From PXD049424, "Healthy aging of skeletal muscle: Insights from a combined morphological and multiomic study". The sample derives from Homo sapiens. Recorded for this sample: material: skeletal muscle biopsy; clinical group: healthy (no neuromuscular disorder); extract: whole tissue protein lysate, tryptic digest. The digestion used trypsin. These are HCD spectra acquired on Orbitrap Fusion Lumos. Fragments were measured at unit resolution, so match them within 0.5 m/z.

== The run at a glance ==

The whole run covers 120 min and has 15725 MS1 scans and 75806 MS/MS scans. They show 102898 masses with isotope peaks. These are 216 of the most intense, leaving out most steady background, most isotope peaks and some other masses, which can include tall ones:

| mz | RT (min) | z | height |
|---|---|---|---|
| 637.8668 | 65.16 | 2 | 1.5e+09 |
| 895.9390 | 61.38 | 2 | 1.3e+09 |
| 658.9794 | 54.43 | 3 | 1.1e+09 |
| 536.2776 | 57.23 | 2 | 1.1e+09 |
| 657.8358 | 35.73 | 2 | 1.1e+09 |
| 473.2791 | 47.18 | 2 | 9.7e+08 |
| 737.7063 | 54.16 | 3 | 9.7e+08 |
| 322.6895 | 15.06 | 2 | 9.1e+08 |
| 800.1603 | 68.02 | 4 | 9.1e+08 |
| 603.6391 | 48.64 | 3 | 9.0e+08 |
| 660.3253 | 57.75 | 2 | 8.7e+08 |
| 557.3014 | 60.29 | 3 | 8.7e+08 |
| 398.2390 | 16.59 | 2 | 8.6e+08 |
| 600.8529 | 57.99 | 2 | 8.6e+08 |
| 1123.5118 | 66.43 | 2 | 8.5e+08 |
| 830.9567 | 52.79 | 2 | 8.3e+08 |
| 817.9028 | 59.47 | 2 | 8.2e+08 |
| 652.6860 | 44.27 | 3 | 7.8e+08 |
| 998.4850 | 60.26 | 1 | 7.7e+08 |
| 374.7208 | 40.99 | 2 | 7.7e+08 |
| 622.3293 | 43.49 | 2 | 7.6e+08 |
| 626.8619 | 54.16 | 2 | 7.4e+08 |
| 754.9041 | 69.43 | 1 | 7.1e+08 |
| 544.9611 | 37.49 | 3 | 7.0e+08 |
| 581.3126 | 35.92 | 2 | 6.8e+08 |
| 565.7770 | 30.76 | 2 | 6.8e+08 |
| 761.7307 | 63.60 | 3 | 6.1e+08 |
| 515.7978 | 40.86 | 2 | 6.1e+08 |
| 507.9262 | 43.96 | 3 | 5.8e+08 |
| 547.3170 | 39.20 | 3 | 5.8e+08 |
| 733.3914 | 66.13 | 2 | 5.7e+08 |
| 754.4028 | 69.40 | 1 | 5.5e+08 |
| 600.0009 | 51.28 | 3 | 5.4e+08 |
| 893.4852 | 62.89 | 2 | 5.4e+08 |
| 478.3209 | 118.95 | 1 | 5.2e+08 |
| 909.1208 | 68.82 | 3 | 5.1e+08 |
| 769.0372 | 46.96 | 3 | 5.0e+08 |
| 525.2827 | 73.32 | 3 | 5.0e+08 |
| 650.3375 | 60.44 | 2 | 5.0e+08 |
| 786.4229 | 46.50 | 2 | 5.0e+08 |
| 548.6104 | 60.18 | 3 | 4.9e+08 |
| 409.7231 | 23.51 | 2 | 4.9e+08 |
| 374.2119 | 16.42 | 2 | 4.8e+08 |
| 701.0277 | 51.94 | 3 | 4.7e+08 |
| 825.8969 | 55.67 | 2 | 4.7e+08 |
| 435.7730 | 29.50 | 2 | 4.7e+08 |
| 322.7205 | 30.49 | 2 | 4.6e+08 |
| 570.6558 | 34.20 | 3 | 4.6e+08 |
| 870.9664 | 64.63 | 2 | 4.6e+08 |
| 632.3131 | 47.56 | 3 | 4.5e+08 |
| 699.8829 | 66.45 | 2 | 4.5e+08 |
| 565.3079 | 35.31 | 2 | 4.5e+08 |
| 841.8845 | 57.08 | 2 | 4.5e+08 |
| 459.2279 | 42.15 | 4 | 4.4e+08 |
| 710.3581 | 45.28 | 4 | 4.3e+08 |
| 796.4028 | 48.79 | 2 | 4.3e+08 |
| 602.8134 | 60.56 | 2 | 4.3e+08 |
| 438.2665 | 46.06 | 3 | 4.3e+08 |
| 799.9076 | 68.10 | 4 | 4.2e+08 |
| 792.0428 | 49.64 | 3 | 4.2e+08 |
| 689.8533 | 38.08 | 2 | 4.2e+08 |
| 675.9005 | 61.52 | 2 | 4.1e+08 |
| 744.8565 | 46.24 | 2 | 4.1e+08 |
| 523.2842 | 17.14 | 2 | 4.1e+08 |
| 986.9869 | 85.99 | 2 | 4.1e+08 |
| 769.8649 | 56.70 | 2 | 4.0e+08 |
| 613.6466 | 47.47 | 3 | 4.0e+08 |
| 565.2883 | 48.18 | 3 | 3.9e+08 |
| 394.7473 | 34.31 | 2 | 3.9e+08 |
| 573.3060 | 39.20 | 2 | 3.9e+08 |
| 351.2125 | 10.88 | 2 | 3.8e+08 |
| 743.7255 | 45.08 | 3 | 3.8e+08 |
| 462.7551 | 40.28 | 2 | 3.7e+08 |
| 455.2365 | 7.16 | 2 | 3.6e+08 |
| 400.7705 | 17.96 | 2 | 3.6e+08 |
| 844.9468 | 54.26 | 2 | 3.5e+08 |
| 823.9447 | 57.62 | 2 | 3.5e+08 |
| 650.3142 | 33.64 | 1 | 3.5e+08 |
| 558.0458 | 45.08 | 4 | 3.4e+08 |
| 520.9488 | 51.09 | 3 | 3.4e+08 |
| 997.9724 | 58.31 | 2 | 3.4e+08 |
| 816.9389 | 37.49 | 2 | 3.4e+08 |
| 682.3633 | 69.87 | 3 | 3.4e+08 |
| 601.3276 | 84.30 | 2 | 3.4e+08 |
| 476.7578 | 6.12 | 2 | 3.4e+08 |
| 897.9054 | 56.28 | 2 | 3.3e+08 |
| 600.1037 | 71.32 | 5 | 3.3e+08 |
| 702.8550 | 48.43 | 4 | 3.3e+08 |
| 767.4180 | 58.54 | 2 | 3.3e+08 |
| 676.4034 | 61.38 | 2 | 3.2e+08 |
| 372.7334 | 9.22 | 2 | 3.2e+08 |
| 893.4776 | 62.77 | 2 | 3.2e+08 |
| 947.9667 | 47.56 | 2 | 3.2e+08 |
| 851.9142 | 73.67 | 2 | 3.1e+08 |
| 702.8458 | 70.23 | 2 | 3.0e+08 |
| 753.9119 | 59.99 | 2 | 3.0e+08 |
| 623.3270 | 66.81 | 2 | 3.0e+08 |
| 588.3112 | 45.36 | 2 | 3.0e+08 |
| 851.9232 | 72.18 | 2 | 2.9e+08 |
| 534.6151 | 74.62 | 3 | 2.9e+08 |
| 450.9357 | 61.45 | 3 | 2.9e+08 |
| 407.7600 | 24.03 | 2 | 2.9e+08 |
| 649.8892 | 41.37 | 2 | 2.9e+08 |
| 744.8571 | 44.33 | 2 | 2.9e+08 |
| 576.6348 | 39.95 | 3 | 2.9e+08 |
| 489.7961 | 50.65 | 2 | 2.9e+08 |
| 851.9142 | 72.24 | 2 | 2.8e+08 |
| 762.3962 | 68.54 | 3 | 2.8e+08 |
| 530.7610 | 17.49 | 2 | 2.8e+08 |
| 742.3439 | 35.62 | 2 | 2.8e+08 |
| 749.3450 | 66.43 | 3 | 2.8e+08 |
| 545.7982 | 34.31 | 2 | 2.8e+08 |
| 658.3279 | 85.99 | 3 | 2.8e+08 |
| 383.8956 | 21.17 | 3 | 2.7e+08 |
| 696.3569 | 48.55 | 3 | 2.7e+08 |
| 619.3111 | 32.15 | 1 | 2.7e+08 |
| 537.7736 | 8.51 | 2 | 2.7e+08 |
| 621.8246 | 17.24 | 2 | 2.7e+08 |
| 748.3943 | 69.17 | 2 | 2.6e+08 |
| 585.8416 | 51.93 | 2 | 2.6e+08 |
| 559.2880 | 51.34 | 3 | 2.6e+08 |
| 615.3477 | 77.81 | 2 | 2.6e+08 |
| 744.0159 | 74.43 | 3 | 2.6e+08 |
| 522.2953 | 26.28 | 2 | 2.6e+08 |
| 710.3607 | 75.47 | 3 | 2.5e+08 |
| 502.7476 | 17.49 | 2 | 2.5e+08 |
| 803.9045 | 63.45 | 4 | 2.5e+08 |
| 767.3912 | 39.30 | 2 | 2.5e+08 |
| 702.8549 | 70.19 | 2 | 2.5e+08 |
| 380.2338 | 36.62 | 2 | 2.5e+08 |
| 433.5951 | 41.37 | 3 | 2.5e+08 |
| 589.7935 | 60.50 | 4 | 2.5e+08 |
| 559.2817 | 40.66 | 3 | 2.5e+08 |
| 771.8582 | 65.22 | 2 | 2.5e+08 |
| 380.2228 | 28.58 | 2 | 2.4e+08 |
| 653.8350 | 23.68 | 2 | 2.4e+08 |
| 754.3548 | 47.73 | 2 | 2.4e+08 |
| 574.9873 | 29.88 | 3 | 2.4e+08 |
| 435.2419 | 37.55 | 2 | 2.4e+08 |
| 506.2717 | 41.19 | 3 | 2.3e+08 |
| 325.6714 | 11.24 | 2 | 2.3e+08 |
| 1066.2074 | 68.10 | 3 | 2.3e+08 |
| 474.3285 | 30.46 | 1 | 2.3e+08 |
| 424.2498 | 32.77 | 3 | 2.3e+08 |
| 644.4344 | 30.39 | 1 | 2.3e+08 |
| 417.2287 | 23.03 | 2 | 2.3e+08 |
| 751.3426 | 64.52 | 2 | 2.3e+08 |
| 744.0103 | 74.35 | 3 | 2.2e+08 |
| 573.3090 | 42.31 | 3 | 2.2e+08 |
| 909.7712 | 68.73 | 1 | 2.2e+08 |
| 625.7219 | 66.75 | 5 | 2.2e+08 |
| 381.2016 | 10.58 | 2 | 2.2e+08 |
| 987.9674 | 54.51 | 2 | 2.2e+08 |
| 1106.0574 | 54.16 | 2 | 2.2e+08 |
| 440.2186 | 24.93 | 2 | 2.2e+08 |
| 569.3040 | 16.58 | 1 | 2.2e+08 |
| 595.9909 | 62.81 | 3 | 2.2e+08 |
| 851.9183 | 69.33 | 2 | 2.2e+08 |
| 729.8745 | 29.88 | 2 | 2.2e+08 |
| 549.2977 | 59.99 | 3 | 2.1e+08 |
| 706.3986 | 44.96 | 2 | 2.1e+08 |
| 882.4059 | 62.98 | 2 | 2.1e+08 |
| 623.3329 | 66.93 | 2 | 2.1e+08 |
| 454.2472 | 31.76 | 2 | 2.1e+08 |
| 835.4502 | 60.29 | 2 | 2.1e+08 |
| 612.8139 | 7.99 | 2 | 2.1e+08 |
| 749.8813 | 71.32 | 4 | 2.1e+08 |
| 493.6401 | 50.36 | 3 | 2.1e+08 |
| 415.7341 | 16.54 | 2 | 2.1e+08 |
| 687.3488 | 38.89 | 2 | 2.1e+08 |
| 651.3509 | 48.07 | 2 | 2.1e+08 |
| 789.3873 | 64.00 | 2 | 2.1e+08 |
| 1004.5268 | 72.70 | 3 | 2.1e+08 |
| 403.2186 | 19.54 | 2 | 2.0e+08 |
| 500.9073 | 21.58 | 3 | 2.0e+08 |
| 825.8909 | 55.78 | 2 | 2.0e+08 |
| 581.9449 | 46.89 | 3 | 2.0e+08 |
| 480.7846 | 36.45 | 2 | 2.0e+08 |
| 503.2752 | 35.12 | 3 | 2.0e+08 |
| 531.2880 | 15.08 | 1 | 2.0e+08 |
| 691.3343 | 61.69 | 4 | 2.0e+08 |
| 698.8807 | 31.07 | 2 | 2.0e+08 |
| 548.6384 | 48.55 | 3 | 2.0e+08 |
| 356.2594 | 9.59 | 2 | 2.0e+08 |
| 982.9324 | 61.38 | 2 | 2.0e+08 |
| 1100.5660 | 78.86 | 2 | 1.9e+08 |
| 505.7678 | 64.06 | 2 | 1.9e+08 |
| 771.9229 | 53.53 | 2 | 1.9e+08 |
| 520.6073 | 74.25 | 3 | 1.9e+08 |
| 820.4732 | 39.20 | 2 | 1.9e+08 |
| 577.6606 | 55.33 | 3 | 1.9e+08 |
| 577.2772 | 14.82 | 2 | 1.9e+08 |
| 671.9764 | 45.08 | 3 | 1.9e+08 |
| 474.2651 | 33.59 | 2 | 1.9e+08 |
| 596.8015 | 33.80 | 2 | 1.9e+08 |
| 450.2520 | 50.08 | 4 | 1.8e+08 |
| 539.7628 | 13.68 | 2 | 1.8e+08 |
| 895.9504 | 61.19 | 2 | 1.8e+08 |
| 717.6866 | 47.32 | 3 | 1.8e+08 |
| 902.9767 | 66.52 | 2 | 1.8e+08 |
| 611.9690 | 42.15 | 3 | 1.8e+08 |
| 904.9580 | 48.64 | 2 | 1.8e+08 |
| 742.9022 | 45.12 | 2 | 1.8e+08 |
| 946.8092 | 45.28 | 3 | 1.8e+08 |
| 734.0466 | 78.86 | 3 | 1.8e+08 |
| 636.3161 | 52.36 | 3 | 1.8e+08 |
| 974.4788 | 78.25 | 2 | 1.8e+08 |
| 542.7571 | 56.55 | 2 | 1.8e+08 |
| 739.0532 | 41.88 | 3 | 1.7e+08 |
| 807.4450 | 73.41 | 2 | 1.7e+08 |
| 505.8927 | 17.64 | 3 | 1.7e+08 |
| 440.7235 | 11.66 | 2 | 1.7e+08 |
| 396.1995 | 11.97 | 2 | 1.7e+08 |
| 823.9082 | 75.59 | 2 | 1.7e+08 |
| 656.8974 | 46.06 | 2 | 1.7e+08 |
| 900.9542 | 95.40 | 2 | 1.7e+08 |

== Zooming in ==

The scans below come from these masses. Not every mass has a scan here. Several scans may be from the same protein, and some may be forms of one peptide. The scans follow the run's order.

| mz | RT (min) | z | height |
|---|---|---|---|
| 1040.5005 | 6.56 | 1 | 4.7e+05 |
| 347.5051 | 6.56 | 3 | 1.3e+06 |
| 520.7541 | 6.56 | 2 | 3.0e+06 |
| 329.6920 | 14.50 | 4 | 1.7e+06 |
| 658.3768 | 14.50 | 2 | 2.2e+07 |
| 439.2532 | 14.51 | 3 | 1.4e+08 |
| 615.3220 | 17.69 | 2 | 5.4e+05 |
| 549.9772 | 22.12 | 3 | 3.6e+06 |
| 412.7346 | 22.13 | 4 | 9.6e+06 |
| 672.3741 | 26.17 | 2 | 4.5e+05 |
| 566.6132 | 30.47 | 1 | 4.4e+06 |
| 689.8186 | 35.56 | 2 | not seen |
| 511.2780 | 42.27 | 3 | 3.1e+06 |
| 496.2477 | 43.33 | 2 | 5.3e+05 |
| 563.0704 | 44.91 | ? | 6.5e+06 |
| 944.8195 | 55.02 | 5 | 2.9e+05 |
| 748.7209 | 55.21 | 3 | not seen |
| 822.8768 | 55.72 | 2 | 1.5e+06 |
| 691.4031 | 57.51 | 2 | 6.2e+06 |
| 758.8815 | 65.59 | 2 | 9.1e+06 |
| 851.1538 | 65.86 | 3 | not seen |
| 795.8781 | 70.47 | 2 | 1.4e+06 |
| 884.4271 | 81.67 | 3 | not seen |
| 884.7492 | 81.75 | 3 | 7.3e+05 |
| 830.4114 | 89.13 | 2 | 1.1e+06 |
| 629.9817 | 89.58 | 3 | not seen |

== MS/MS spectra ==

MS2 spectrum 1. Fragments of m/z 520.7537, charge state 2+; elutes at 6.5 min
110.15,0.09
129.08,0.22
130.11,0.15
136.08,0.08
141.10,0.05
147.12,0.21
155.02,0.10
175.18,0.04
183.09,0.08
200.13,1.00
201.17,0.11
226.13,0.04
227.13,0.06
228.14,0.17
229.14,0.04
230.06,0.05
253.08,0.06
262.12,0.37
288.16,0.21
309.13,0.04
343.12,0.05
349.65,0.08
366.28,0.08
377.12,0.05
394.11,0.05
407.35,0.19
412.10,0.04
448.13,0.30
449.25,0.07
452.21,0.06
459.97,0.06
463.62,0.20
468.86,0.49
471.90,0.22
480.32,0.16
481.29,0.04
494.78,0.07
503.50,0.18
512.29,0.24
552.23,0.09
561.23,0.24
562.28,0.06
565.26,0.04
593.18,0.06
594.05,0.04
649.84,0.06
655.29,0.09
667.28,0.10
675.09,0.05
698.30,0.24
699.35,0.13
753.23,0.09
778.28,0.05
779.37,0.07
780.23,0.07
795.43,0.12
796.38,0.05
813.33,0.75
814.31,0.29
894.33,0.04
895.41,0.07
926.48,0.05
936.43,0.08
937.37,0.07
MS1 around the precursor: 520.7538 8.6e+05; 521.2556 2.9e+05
Sequence: NIDHLGEDK
Chance of being right: 0.99
Peak labels: 110.15 (immonium H) | 129.08 (y1-H2O) | 147.12 (y1) | 200.13 (a2) | 228.14 (b2) | 262.12 (y2) | 343.12 (b3) | 349.65 (y6++) | 407.35 (y7++) | 448.13 (y4) | 449.25 (y4 isotope) | 452.21 (a4) | 463.62 (y8++) | 480.32 (b4) | 481.29 (b4 isotope) | 561.23 (y5) | 562.28 (y5 isotope) | 565.26 (a5) | 593.18 (b5) | 698.30 (y6) | 699.35 (y6 isotope) | 779.37 (b7) | 795.43 (y7-H2O) | 813.33 (y7) | 814.31 (y7 isotope) | 894.33 (b8) | 926.48 (y8)

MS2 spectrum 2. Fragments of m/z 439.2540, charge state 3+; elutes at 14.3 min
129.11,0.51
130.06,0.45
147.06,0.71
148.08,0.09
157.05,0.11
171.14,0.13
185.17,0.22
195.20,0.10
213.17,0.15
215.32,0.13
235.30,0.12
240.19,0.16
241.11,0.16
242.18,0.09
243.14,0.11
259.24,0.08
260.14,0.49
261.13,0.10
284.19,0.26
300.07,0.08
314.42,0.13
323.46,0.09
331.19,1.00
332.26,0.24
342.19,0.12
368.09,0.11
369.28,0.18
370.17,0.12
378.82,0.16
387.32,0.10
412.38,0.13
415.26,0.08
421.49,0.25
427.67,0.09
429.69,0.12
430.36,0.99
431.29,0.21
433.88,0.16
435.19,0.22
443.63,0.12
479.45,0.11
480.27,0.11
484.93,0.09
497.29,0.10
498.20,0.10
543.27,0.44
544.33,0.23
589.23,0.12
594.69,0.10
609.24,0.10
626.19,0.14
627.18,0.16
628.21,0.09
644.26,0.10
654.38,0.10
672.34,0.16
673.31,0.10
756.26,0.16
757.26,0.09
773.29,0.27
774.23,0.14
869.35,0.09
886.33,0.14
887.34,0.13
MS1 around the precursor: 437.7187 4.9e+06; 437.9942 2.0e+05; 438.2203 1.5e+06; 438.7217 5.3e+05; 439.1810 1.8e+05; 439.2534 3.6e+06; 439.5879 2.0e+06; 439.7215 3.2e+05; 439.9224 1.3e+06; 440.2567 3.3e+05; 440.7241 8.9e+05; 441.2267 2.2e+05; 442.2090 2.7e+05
Sequence: KKEEEELVALK
Chance of being right: 0.99
Peak labels: 129.11 (b2++ or y1-H2O) | 147.06 (y1) | 243.14 (y2-NH3) | 260.14 (y2) | 331.19 (y3) | 387.32 (b6++) | 430.36 (y4) | 431.29 (y4 isotope) | 443.63 (b7++) | 498.20 (b4-NH3) | 543.27 (y5) | 644.26 (b5) | 672.34 (y6) | 773.29 (b6) | 774.23 (b6 isotope) | 886.33 (b7)

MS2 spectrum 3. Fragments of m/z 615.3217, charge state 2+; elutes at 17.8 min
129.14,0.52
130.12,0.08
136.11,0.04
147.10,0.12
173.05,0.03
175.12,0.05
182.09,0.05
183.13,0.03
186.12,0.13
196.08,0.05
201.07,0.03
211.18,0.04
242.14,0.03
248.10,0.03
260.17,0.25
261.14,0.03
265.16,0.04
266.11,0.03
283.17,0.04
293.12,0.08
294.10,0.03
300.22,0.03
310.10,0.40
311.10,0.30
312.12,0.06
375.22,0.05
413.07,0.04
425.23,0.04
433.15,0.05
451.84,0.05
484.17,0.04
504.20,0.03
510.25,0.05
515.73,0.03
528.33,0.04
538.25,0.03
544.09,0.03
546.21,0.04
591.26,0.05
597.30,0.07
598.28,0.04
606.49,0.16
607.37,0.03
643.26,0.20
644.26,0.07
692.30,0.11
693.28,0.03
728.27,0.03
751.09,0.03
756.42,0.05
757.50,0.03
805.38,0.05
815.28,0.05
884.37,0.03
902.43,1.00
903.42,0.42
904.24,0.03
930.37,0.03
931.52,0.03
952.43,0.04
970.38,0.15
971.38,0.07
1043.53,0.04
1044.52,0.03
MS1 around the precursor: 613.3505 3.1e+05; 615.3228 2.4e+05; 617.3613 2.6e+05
Sequence: (fo)-NGKPITSEDIK
Chance of being right: 0.75
Peak labels: 129.14 (y1-H2O) | 147.10 (y1) | 182.09 (b2-H2O) | 242.14 (y2-H2O) | 260.17 (y2) | 300.22 (a3) | 310.10 (b3-H2O) | 375.22 (y3) | 425.23 (b4) | 504.20 (y4) | 510.25 (a5) | 515.73 (y9++) | 538.25 (b5) | 591.26 (y5) | 606.49 (p-H2O++) | 692.30 (y6) | 693.28 (y6 isotope) | 805.38 (y7) | 884.37 (y8-H2O) | 902.43 (y8) | 903.42 (y8 isotope) | 952.43 (b9-H2O) | 970.38 (b9) | 971.38 (b9 isotope)

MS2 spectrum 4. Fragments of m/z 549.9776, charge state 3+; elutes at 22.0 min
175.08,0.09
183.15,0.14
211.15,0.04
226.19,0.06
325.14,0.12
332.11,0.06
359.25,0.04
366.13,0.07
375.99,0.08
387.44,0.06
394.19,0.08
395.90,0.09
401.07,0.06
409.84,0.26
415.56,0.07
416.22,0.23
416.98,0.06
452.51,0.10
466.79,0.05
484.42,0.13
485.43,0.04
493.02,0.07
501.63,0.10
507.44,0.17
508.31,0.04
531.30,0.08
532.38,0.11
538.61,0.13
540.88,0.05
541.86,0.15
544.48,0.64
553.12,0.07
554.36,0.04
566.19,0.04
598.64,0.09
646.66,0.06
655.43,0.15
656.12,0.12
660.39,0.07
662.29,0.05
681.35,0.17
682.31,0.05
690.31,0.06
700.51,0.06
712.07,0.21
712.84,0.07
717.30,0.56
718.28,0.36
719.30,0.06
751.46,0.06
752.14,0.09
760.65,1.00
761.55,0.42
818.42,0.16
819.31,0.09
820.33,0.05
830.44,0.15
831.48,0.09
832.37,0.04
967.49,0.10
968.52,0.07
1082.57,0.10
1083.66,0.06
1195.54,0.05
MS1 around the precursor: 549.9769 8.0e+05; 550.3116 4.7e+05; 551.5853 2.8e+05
Sequence: KPLNIDHLGEDKLR
Chance of being right: 0.99
Peak labels: 175.08 (y1) | 226.19 (b2) | 359.25 (y6++) | 409.84 (b7++) | 416.22 (y3) | 484.42 (y8++) | 507.44 (y13+++) | 531.30 (y4) | 541.86 (y9++) | 566.19 (b5) | 598.64 (y10++) | 655.43 (y11++) | 660.39 (y5) | 681.35 (b6) | 682.31 (b6 isotope) | 712.07 (y12++) | 717.30 (y6) | 751.46 (y13-H2O++) | 760.65 (y13++) | 818.42 (b7) | 819.31 (b7 isotope) | 830.44 (y7) | 831.48 (y7 isotope) | 967.49 (y8) | 968.52 (y8 isotope) | 1082.57 (y9) | 1083.66 (y9 isotope) | 1195.54 (y10)

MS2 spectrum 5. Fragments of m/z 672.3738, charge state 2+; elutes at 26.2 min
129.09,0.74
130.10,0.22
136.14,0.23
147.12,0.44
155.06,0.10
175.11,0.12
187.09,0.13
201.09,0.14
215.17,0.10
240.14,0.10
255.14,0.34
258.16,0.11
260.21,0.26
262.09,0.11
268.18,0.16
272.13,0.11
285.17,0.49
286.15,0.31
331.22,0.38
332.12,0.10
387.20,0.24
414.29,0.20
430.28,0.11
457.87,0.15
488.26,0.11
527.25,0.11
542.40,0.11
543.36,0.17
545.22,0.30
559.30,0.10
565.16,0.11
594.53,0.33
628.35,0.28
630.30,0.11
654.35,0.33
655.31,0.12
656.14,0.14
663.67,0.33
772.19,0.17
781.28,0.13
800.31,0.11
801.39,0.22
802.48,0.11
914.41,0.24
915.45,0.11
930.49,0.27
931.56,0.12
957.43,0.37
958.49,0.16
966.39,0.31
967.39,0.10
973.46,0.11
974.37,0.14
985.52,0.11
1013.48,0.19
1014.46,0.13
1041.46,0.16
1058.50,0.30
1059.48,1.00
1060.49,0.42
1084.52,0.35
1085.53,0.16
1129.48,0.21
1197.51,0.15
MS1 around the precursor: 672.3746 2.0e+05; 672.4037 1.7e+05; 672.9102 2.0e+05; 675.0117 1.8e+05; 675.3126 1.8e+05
Against scan 2, the neutral mass is about 27.99 Da heavier. Recurring here: that scan's y1, y2, y3, y4 and y5. Shifted by that mass, divided by the ion's charge: that scan's b7 to 914.41, b7++ to 457.87.
Sequence: K(fo)KEEEELVALK
Chance of being right: 0.80
Could also be: KK(fo)EEEELVALK (confidence 0.05)
The fragments leave the site open.
Peak labels for the leading candidate: 129.09 (a1) | 147.12 (y1) | 260.21 (y2) | 268.18 (b2-NH3) | 272.13 (y5++) | 285.17 (b2) | 331.22 (y3) | 414.29 (b3) | 430.28 (y4) | 457.87 (b7++) | 543.36 (y5) | 594.53 (y10++) | 654.35 (b5-H2O or y6-H2O) | 663.67 (p-H2O++) | 801.39 (y7 or b6) | 914.41 (b7) | 915.45 (b7 isotope) | 930.49 (y8) | 931.56 (y8 isotope) | 985.52 (a8) | 1013.48 (b8) | 1014.46 (b8 isotope) | 1059.48 (y9) | 1060.49 (y9 isotope) | 1084.52 (b9) | 1085.53 (b9 isotope) | 1197.51 (b10)

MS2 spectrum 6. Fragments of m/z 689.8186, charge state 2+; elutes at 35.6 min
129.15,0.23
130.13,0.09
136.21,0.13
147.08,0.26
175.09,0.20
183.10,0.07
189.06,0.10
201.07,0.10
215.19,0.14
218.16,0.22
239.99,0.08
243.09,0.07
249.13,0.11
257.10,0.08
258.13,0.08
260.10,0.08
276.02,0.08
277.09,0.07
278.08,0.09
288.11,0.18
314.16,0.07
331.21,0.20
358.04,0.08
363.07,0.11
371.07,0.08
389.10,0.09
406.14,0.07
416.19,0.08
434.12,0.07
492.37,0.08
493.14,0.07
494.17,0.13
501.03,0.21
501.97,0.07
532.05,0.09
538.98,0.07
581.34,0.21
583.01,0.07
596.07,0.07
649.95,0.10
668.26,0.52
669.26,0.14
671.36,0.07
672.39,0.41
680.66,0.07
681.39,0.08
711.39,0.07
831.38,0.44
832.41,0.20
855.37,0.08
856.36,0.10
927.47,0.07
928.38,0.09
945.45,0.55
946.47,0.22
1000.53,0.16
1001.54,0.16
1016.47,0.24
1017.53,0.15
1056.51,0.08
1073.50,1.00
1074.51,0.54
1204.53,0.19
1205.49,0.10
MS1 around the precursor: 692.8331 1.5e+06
Sequence: SSMGANYSSYLAK
Chance of being right: 0.99
Peak labels: 129.15 (y1-H2O) | 147.08 (y1 or a2) | 175.09 (b2) | 201.07 (y2-NH3) | 218.16 (y2) | 278.08 (a3) | 288.11 (b3-H2O) | 314.16 (y3-NH3) | 331.21 (y3) | 363.07 (b4) | 406.14 (a5) | 416.19 (b5-H2O or y7++) | 434.12 (b5) | 494.17 (y4) | 581.34 (y5) | 668.26 (y6) | 669.26 (y6 isotope) | 711.39 (b7) | 831.38 (y7) | 832.41 (y7 isotope) | 927.47 (y8-H2O) | 928.38 (y8-NH3) | 945.45 (y8) | 946.47 (y8 isotope) | 1016.47 (y9) | 1017.53 (y9 isotope) | 1056.51 (y10-NH3) | 1073.50 (y10) | 1074.51 (y10 isotope) | 1204.53 (y11) | 1205.49 (y11 isotope)

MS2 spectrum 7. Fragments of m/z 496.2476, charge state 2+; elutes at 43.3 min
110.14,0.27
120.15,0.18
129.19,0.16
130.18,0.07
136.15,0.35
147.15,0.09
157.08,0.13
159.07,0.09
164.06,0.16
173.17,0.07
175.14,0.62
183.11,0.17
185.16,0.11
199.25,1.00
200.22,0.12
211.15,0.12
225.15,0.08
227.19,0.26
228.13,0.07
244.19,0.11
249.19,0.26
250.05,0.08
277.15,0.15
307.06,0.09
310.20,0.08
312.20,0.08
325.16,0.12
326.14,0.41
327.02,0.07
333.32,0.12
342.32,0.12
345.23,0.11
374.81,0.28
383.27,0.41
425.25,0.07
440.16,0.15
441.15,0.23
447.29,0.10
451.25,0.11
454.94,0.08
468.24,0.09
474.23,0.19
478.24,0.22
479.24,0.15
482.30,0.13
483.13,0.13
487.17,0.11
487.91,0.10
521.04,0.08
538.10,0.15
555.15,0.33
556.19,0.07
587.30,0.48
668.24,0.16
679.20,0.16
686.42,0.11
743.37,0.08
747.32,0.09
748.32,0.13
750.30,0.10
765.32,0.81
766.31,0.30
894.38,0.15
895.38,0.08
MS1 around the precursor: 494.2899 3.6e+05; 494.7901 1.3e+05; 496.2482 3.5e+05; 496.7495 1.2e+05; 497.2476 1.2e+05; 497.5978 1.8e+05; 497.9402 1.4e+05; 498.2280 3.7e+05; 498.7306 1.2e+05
Sequence: LLPLNDC(triox)R
Chance of being right: 0.90
Peak labels: 157.08 (y1-H2O) | 175.14 (y1) | 199.25 (a2) | 227.19 (b2) | 326.14 (y2) | 383.27 (y6++) | 441.15 (y3) | 487.17 (p-H2O++) | 555.15 (y4) | 556.19 (y4 isotope) | 668.24 (y5) | 747.32 (y6-H2O) | 748.32 (y6-NH3) | 765.32 (y6) | 766.31 (y6 isotope)

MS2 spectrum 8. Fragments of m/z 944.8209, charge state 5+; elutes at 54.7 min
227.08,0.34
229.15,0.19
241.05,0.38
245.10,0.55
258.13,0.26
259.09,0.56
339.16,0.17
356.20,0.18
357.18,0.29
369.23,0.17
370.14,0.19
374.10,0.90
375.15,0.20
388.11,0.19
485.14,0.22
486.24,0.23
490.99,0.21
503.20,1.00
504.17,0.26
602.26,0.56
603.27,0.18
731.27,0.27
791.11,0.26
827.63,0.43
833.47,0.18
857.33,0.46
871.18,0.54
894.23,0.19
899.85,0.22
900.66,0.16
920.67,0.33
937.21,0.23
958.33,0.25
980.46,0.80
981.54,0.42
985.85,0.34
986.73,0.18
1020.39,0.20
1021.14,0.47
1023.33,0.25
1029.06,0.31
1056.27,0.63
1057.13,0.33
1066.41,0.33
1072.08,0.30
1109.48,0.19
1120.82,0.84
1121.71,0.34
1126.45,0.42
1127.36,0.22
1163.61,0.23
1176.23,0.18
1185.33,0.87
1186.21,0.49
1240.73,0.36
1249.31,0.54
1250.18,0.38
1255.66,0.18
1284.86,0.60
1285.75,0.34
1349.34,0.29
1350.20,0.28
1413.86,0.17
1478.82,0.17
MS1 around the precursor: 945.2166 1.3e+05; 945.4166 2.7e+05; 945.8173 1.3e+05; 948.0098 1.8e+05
Sequence: (ac)-SDEEVEQVEEQYEEEEEAQEEAAEVHEEVHEPEEKPRPK
Chance of being right: 0.90
Peak labels: 227.08 (b2-H2O) | 245.10 (b2) | 356.20 (b3-H2O) | 374.10 (b3) | 375.15 (b3 isotope) | 485.14 (b4-H2O) | 490.99 (y8++) | 503.20 (b4) | 504.17 (b4 isotope) | 602.26 (b5) | 603.27 (b5 isotope) | 731.27 (b6) | 833.47 (y21+++) | 871.18 (y14++) | 899.85 (y23+++) | 920.67 (y15++) | 958.33 (b8) | 980.46 (y8) | 981.54 (y8 isotope) | 985.85 (y25+++) | 1029.06 (y26+++) | 1056.27 (y18++) | 1072.08 (y27+++) | 1109.48 (y9) | 1120.82 (y19++) | 1126.45 (y28+++) | 1176.23 (y20-H2O++ or b19++) | 1185.33 (y20++) | 1249.31 (y21++) | 1284.86 (y22++) | 1349.34 (y23++) | 1413.86 (y24++)

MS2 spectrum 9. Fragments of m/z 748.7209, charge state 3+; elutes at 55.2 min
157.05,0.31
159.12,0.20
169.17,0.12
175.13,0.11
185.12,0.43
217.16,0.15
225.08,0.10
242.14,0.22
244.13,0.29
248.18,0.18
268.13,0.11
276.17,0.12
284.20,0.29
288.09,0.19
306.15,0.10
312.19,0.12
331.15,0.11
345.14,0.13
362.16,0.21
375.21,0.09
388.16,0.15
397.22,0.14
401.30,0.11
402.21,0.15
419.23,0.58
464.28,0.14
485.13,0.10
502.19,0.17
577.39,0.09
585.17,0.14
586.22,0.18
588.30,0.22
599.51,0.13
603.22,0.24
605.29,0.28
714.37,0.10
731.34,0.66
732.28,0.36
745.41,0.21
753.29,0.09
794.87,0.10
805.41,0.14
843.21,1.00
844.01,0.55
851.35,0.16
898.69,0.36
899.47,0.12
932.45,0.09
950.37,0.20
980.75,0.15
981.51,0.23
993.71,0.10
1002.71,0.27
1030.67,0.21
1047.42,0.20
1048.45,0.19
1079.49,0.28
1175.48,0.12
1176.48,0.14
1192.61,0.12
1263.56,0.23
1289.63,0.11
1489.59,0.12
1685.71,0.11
Sequence: ALVFQPVAELKDQ(deam)TDFEHR
Chance of being right: 0.35
Could also be: ALVFQPVAELKDQTDFEHR with an M+1 precursor (confidence 0.15)
Peak labels for the leading candidate: 157.05 (a2 or y1-H2O) | 175.13 (y1) | 185.12 (b2) | 284.20 (b3) | 312.19 (y2) | 588.30 (y4) | 745.41 (y12++) | 794.87 (y13++) | 843.21 (y14++) | 898.69 (y15-H2O++) | 1030.67 (y17++) | 1176.48 (y9) | 1289.63 (y10) | 1489.59 (y12) | 1685.71 (y14)

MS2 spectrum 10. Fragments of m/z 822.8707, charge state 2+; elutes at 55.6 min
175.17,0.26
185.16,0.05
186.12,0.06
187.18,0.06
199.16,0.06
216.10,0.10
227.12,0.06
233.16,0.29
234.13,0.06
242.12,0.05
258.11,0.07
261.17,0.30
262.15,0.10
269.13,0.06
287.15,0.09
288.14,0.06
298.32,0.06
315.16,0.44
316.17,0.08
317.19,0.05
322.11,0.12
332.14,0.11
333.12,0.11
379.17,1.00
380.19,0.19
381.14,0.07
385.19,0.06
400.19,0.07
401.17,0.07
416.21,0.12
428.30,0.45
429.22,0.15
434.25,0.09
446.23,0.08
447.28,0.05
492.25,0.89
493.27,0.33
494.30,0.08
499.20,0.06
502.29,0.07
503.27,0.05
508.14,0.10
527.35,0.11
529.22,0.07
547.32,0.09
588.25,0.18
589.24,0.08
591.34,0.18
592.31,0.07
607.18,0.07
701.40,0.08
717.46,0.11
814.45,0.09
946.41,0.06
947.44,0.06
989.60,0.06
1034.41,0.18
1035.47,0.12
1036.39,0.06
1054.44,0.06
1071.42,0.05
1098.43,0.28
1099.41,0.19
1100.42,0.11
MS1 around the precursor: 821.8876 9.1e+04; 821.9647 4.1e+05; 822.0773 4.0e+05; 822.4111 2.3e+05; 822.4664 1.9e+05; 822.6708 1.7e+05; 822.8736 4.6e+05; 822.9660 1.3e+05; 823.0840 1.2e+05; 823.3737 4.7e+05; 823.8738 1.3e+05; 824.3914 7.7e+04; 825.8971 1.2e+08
Sequence: IFANTPDSGC(triox)VLGM(ox)R
Chance of being right: 0.85
Peak labels: 175.17 (y1) | 233.16 (a2) | 261.17 (b2) | 322.11 (y2) | 332.14 (b3) | 379.17 (y3) | 380.19 (y3 isotope) | 400.19 (y7++) | 428.30 (b4-H2O) | 446.23 (b4) | 492.25 (y4) | 493.27 (y4 isotope) | 529.22 (b5-H2O) | 547.32 (b5) | 591.34 (y5) | 592.31 (y5 isotope) | 1054.44 (b10) | 1098.43 (y10) | 1099.41 (y10 isotope)

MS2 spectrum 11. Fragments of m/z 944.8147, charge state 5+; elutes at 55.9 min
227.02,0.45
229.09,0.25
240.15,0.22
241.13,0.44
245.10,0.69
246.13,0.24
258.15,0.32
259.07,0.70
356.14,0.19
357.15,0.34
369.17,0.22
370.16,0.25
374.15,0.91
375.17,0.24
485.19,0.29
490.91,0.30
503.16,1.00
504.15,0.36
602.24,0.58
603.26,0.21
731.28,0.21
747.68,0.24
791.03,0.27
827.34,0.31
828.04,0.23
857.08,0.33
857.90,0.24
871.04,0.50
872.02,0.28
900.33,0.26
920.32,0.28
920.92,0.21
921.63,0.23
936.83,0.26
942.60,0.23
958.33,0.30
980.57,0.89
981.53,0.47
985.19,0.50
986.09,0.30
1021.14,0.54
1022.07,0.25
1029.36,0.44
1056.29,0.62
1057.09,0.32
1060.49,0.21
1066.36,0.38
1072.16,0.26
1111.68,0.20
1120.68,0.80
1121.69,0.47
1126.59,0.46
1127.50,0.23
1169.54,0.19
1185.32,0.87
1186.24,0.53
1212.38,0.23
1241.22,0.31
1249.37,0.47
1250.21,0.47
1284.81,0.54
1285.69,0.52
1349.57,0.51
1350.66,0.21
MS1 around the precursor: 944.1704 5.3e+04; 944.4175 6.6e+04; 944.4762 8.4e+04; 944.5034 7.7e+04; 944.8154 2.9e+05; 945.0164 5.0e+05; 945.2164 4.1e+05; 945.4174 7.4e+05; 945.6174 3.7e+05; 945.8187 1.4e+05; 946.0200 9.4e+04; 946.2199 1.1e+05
Same precursor as scan 8. The peaks in common include scan 8's y14++, y18++, y19++, y20++, y21++, y22++, y23++ and y27+++.
Sequence: (ac)-SDEEVEQVEEQYEEEEEAQEEAAEVHEEVHEPEEKPRPK
Chance of being right: 0.99
Peak labels: 245.10 (b2) | 356.14 (b3-H2O) | 374.15 (b3) | 375.17 (b3 isotope) | 485.19 (b4-H2O) | 490.91 (y8++) | 503.16 (b4) | 504.15 (b4 isotope) | 602.24 (b5) | 603.26 (b5 isotope) | 731.28 (b6) | 747.68 (y19+++) | 857.08 (y22+++) | 871.04 (y14++) | 958.33 (b8) | 980.57 (y8) | 981.53 (y8 isotope) | 985.19 (y16++) | 1056.29 (y18++) | 1072.16 (y27+++) | 1111.68 (y19-H2O++) | 1120.68 (y19++) | 1185.32 (y20++) | 1241.22 (b20++) | 1249.37 (y21++) | 1284.81 (y22++) | 1349.57 (y23++)

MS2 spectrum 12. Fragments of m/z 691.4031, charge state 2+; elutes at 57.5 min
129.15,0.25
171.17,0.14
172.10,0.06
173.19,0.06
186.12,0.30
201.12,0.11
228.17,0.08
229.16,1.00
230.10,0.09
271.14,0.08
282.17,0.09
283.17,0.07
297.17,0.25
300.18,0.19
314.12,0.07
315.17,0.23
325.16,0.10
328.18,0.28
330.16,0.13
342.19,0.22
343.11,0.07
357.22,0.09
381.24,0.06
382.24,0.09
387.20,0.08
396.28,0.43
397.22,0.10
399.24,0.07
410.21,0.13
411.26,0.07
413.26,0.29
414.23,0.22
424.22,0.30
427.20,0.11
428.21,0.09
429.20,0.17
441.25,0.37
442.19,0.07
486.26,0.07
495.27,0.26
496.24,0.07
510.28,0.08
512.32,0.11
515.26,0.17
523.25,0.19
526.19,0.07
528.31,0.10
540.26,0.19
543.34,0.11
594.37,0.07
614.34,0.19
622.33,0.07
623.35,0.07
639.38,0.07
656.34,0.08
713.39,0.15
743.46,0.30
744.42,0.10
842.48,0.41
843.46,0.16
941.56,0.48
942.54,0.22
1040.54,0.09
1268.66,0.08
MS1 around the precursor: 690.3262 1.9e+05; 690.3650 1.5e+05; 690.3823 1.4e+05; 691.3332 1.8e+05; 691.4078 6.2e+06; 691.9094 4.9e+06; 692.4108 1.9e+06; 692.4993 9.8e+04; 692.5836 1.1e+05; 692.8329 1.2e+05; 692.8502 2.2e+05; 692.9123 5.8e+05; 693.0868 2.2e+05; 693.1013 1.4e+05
Sequence: LGGNVVVSLEGKPL
Chance of being right: 0.99
Peak labels: 171.17 (b2) | 228.17 (b3) | 229.16 (y2) | 314.12 (a4) | 325.16 (b4-NH3) | 342.19 (b4) | 357.22 (y3) | 396.28 (y4-H2O) | 413.26 (a5) | 414.23 (y4) | 424.22 (b5-NH3) | 441.25 (b5) | 442.19 (b5 isotope) | 512.32 (a6) | 523.25 (b6-NH3) | 526.19 (y5-NH3) | 540.26 (b6) | 543.34 (y5) | 622.33 (b7-NH3) | 656.34 (y6) | 743.46 (y7) | 744.42 (y7 isotope) | 842.48 (y8) | 843.46 (y8 isotope) | 941.56 (y9) | 942.54 (y9 isotope) | 1040.54 (y10) | 1268.66 (y13)

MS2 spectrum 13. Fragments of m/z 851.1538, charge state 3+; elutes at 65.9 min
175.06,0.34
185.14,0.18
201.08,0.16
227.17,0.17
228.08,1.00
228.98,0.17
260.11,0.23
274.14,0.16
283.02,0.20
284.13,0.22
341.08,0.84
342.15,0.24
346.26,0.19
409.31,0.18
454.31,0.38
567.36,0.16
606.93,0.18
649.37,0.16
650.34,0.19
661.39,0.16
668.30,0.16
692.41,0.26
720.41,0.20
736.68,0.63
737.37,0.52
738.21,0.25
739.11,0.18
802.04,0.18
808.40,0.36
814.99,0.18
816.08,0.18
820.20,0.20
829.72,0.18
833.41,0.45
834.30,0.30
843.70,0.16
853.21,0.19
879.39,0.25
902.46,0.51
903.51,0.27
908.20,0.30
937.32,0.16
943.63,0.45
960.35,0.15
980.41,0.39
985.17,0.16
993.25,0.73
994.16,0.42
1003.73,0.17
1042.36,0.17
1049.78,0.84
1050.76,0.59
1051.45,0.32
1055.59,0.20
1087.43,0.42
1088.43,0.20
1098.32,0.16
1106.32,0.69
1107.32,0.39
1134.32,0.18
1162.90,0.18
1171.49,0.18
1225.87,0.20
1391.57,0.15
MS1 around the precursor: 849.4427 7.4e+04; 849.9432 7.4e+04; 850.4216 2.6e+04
Sequence: LNIIIVAEGAIDKNGKPITSEDIK
Chance of being right: 0.99
Peak labels: 228.08 (b2) | 260.11 (y2) | 341.08 (b3) | 454.31 (b4) | 567.36 (b5) | 649.37 (b6-NH3) | 692.41 (y6) | 720.41 (b7-NH3 or b21-H2O+++) | 737.37 (b7) | 738.21 (b7 isotope) | 814.99 (y15++) | 843.70 (y16++) | 902.46 (y8) | 903.51 (y8 isotope) | 908.20 (y17++) | 943.63 (y18++) | 993.25 (y19++) | 1049.78 (y20++) | 1087.43 (y10) | 1088.43 (y10 isotope) | 1106.32 (y21++) | 1162.90 (y22++)

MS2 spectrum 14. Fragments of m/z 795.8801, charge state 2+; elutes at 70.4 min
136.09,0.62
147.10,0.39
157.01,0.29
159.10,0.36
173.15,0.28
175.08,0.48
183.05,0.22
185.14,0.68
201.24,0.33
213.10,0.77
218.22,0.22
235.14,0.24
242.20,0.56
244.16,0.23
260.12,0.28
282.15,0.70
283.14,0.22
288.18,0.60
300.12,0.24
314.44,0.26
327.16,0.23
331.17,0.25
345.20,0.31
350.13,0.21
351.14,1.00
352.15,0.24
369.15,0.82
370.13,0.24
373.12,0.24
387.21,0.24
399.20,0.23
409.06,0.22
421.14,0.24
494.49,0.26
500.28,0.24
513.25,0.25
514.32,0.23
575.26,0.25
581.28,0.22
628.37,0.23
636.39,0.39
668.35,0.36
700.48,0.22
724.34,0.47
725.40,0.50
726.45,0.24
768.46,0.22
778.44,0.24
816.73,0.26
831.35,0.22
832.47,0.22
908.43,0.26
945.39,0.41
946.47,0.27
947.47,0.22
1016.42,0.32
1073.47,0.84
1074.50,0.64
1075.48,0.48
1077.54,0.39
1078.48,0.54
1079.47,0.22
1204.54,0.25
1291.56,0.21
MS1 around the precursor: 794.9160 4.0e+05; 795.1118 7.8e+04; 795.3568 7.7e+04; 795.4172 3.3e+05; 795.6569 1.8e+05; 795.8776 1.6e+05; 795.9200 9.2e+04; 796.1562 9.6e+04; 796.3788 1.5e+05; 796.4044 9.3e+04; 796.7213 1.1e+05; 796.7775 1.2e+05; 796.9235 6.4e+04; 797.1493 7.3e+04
Against scan 6, the neutral mass is about 212.12 Da heavier. Shared peaks include that scan's y3, y5, y6, y7, y8, y9, y10 and y11. Shifted by that mass: scan 6's b2 to 387.21 (b4 here), b4 to 575.26 (b6 here).
Sequence: (fo)-ALSSMGANYSSYLAK
Chance of being right: 0.85
Peak labels: 136.09 (immonium Y) | 147.10 (y1) | 185.14 (a2) | 213.10 (b2) | 218.22 (y2) | 282.15 (b3-H2O) | 300.12 (b3) | 331.17 (y3) | 369.15 (b4-H2O) | 370.13 (b4-H2O isotope) | 387.21 (b4) | 500.28 (b5-H2O) | 575.26 (b6) | 581.28 (y5) | 668.35 (y6) | 831.35 (y7) | 945.39 (y8) | 946.47 (y8 isotope) | 1016.42 (y9) | 1073.47 (y10) | 1074.50 (y10 isotope) | 1204.54 (y11) | 1291.56 (y12)

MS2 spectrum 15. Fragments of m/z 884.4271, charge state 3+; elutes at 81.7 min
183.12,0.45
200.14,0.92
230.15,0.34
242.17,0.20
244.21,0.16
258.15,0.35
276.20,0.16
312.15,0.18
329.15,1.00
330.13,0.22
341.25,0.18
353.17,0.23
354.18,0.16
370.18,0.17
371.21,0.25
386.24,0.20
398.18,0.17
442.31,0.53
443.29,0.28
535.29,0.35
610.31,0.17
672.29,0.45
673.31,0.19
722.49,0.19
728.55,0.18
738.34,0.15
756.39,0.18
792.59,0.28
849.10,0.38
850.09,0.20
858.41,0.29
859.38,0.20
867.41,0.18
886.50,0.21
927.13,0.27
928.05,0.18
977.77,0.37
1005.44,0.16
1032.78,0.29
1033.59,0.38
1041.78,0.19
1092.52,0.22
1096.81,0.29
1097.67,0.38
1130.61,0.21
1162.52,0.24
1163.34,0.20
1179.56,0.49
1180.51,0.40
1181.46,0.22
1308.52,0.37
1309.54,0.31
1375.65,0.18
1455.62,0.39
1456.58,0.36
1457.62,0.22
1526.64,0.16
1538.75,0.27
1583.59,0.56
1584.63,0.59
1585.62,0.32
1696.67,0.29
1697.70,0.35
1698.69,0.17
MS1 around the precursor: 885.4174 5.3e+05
Sequence: AQELQQTGVLGAFESSFWHMQEK
Chance of being right: 0.99
Peak labels: 183.12 (b2-NH3) | 200.14 (b2) | 258.15 (y2-H2O) | 276.20 (y2) | 312.15 (b3-NH3) | 329.15 (b3) | 386.24 (y3-H2O) | 442.31 (b4) | 535.29 (y4) | 672.29 (y5) | 673.31 (y5 isotope) | 728.55 (y11++) | 792.59 (y13++) | 849.10 (y14++) | 858.41 (y6) | 859.38 (y6 isotope) | 927.13 (y16++) | 977.77 (y17++) | 1005.44 (y7) | 1041.78 (y18++) | 1092.52 (y8) | 1162.52 (y9-NH3 or y20++) | 1179.56 (y9) | 1180.51 (y9 isotope) | 1308.52 (y10) | 1309.54 (y10 isotope) | 1455.62 (y11) | 1456.58 (y11 isotope) | 1526.64 (y12) | 1583.59 (y13) | 1584.63 (y13 isotope) | 1696.67 (y14) | 1697.70 (y14 isotope)

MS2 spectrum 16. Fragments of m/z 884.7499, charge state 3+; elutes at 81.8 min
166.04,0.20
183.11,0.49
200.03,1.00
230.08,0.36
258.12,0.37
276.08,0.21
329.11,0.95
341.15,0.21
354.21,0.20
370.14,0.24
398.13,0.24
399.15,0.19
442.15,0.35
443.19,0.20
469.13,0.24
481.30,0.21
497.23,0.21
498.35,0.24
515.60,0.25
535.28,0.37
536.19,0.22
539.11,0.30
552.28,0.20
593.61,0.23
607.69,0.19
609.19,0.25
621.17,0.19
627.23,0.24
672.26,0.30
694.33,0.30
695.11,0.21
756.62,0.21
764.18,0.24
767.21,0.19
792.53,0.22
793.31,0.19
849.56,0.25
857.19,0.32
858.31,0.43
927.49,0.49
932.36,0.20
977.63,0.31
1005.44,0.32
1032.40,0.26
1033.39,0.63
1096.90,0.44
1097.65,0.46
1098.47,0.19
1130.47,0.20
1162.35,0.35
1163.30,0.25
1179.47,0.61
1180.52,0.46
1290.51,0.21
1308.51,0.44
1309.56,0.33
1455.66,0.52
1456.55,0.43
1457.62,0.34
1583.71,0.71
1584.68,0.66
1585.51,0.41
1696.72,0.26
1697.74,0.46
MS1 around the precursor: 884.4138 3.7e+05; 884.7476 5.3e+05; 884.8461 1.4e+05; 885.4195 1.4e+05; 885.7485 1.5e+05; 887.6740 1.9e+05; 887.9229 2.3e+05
Sequence: AQELQQ(deam)TGVLGAFESSFWHMQEK
Chance of being right: 0.25
Could also be: AQELQ(deam)QTGVLGAFESSFWHMQEK (confidence 0.10)
The fragments leave the site open.
Peak labels for the leading candidate: 200.03 (b2) | 258.12 (y2-H2O) | 276.08 (y2) | 329.11 (b3) | 442.15 (b4) | 535.28 (y4) | 552.28 (b5-H2O) | 672.26 (y5) | 764.18 (y12++) | 792.53 (y13++) | 858.31 (y6) | 977.63 (y17++) | 1005.44 (y7) | 1162.35 (y20++) | 1179.47 (y9) | 1180.52 (y9 isotope) | 1290.51 (y10-H2O) | 1308.51 (y10) | 1309.56 (y10 isotope) | 1455.66 (y11) | 1456.55 (y11 isotope) | 1583.71 (y13) | 1584.68 (y13 isotope) | 1696.72 (y14)

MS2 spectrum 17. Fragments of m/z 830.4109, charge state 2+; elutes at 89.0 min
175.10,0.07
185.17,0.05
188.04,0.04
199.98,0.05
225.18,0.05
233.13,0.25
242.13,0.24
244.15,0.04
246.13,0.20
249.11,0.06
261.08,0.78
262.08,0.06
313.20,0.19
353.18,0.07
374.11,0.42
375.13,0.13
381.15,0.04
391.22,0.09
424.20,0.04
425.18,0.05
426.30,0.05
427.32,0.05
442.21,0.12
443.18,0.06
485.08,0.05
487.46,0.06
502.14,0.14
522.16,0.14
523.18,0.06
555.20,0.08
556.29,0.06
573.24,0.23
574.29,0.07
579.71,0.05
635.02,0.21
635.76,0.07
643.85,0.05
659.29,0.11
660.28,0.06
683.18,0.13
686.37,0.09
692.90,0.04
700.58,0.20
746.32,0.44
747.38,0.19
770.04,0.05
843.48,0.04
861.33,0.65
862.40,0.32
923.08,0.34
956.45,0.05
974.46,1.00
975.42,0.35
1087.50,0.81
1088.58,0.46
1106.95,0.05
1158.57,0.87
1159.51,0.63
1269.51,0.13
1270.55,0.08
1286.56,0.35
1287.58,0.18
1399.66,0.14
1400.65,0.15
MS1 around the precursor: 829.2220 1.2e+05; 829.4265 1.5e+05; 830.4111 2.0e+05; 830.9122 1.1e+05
Sequence: MELQALIDSHFEAR
Chance of being right: 0.99
Peak labels: 175.10 (y1) | 233.13 (a2) | 246.13 (y2) | 261.08 (b2) | 374.11 (b3) | 375.13 (y3) | 485.08 (b4-NH3) | 502.14 (b4) | 522.16 (y4) | 523.18 (y4 isotope) | 555.20 (b5-H2O) | 573.24 (b5) | 574.29 (b5 isotope) | 579.71 (y10++) | 643.85 (y11++) | 659.29 (y5) | 686.37 (b6) | 700.58 (y12++) | 746.32 (y6) | 747.38 (y6 isotope) | 843.48 (y7-H2O) | 861.33 (y7) | 862.40 (y7 isotope) | 956.45 (y8-H2O) | 974.46 (y8) | 975.42 (y8 isotope) | 1087.50 (y9) | 1088.58 (y9 isotope) | 1158.57 (y10) | 1159.51 (y10 isotope) | 1269.51 (y11-NH3) | 1270.55 (y11-NH3 isotope) | 1286.56 (y11) | 1287.58 (y11 isotope) | 1399.66 (y12) | 1400.65 (y12 isotope)

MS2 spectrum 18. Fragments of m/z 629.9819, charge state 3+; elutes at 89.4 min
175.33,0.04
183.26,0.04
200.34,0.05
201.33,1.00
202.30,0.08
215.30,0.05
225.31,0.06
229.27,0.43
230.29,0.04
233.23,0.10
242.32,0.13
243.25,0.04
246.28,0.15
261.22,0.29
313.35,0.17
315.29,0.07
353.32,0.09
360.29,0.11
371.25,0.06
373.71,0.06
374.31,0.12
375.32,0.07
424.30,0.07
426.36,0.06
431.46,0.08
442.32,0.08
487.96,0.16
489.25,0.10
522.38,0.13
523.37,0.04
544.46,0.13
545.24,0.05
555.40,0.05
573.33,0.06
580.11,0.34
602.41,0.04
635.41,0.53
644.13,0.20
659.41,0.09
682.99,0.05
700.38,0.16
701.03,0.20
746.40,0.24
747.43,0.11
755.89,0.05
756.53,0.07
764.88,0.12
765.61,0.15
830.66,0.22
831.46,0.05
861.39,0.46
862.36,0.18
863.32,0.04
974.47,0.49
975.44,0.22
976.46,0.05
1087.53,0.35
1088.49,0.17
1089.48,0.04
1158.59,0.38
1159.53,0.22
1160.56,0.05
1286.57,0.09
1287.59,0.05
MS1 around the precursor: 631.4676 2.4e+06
Compared with scan 17, this peptide measures about 228.12 Da heavier. Recurring here: scan 17's y7, y8, y9, y10, y10++, y11, y11++ and y12++. Moved by the same mass: that scan's b2 to 489.25 (b4 here), b3 to 602.41 (b5 here).
Sequence: DLMELQALIDSHFEAR
Chance of being right: 0.99
Peak labels: 201.33 (a2) | 229.27 (b2) | 246.28 (y2) | 360.29 (b3) | 373.71 (y6++) | 431.46 (y7++) | 487.96 (y8++) | 489.25 (b4) | 522.38 (y4) | 523.37 (y4 isotope) | 544.46 (y9++) | 580.11 (y10++) | 602.41 (b5) | 644.13 (y11++) | 659.41 (y5) | 700.38 (y12++) | 746.40 (y6) | 747.43 (y6 isotope) | 755.89 (y13-H2O++) | 764.88 (y13++) | 830.66 (y14++) | 861.39 (y7) | 862.36 (y7 isotope) | 974.47 (y8) | 975.44 (y8 isotope) | 1087.53 (y9) | 1088.49 (y9 isotope) | 1158.59 (y10) | 1159.53 (y10 isotope) | 1286.57 (y11) | 1287.59 (y11 isotope)

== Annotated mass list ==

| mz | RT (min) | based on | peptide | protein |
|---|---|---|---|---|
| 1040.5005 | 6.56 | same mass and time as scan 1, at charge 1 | NIDHLGEDK | TNNT3 |
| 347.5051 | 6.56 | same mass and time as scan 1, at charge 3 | NIDHLGEDK | TNNT3 |
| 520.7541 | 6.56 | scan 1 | NIDHLGEDK | TNNT3 |
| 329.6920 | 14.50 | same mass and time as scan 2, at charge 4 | KKEEEELVALK | TNNT3 (or a close relative) |
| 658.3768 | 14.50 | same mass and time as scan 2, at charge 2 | KKEEEELVALK | TNNT3 (or a close relative) |
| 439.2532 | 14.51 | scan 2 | KKEEEELVALK | TNNT3 (or a close relative) |
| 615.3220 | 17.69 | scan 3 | (fo)-NGKPITSEDIK (uncertain) | PFKM, if the peptide is right |
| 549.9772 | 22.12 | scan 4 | KPLNIDHLGEDKLR | TNNT3 |
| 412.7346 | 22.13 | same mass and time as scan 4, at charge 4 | KPLNIDHLGEDKLR | TNNT3 |
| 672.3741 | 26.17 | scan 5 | K(fo)KEEEELVALK (site uncertain) | TNNT3 (or a close relative) |
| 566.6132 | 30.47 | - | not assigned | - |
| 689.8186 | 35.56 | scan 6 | SSMGANYSSYLAK | TNNT3 |
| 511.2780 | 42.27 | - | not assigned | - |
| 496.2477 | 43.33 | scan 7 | LLPLNDC(triox)R | CFL2 |
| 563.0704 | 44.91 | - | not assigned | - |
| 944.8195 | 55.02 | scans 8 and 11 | (ac)-SDEEVEQVEEQYEEEEEAQEEAAEVHEEVHEPEEKPRPK | a variant or close relative of TNNT3 |
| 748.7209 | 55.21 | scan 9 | ALVFQPVAELKDQ(deam)TDFEHR (only a guess) | PFKM, if the peptide is right |
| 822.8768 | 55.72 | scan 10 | IFANTPDSGC(triox)VLGM(ox)R | PFKM |
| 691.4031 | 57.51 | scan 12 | LGGNVVVSLEGKPL | CFL2 |
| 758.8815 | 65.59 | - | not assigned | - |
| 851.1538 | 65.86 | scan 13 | LNIIIVAEGAIDKNGKPITSEDIK | PFKM |
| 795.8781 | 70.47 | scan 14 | (fo)-ALSSMGANYSSYLAK | TNNT3 |
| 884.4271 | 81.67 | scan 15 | AQELQQTGVLGAFESSFWHMQEK | LAMB2 |
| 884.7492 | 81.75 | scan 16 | AQELQQ(deam)TGVLGAFESSFWHMQEK (only a guess) | LAMB2, if the peptide is right |
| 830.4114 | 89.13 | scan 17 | MELQALIDSHFEAR | TNNT3 |
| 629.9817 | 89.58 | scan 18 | DLMELQALIDSHFEAR | TNNT3 |

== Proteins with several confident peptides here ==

- Scans 1, 2, 4, 5, 6, 8, 11, 14, 17 and 18: 8 peptides of Troponin T, fast skeletal muscle (TNNT3, P45378) or of its close relatives.
- Scans 7 and 12: 2 peptides of Cofilin-2 (CFL2, Q9Y281). These scans cover residues 74-81 and 153-166 of its 166 residues.
- Scans 10 and 13: 2 peptides of ATP-dependent 6-phosphofructokinase, muscle type (PFKM, P08237). These scans cover residues 257-280 and 700-714 of its 780 residues. Scans 3 and 9 may belong here too.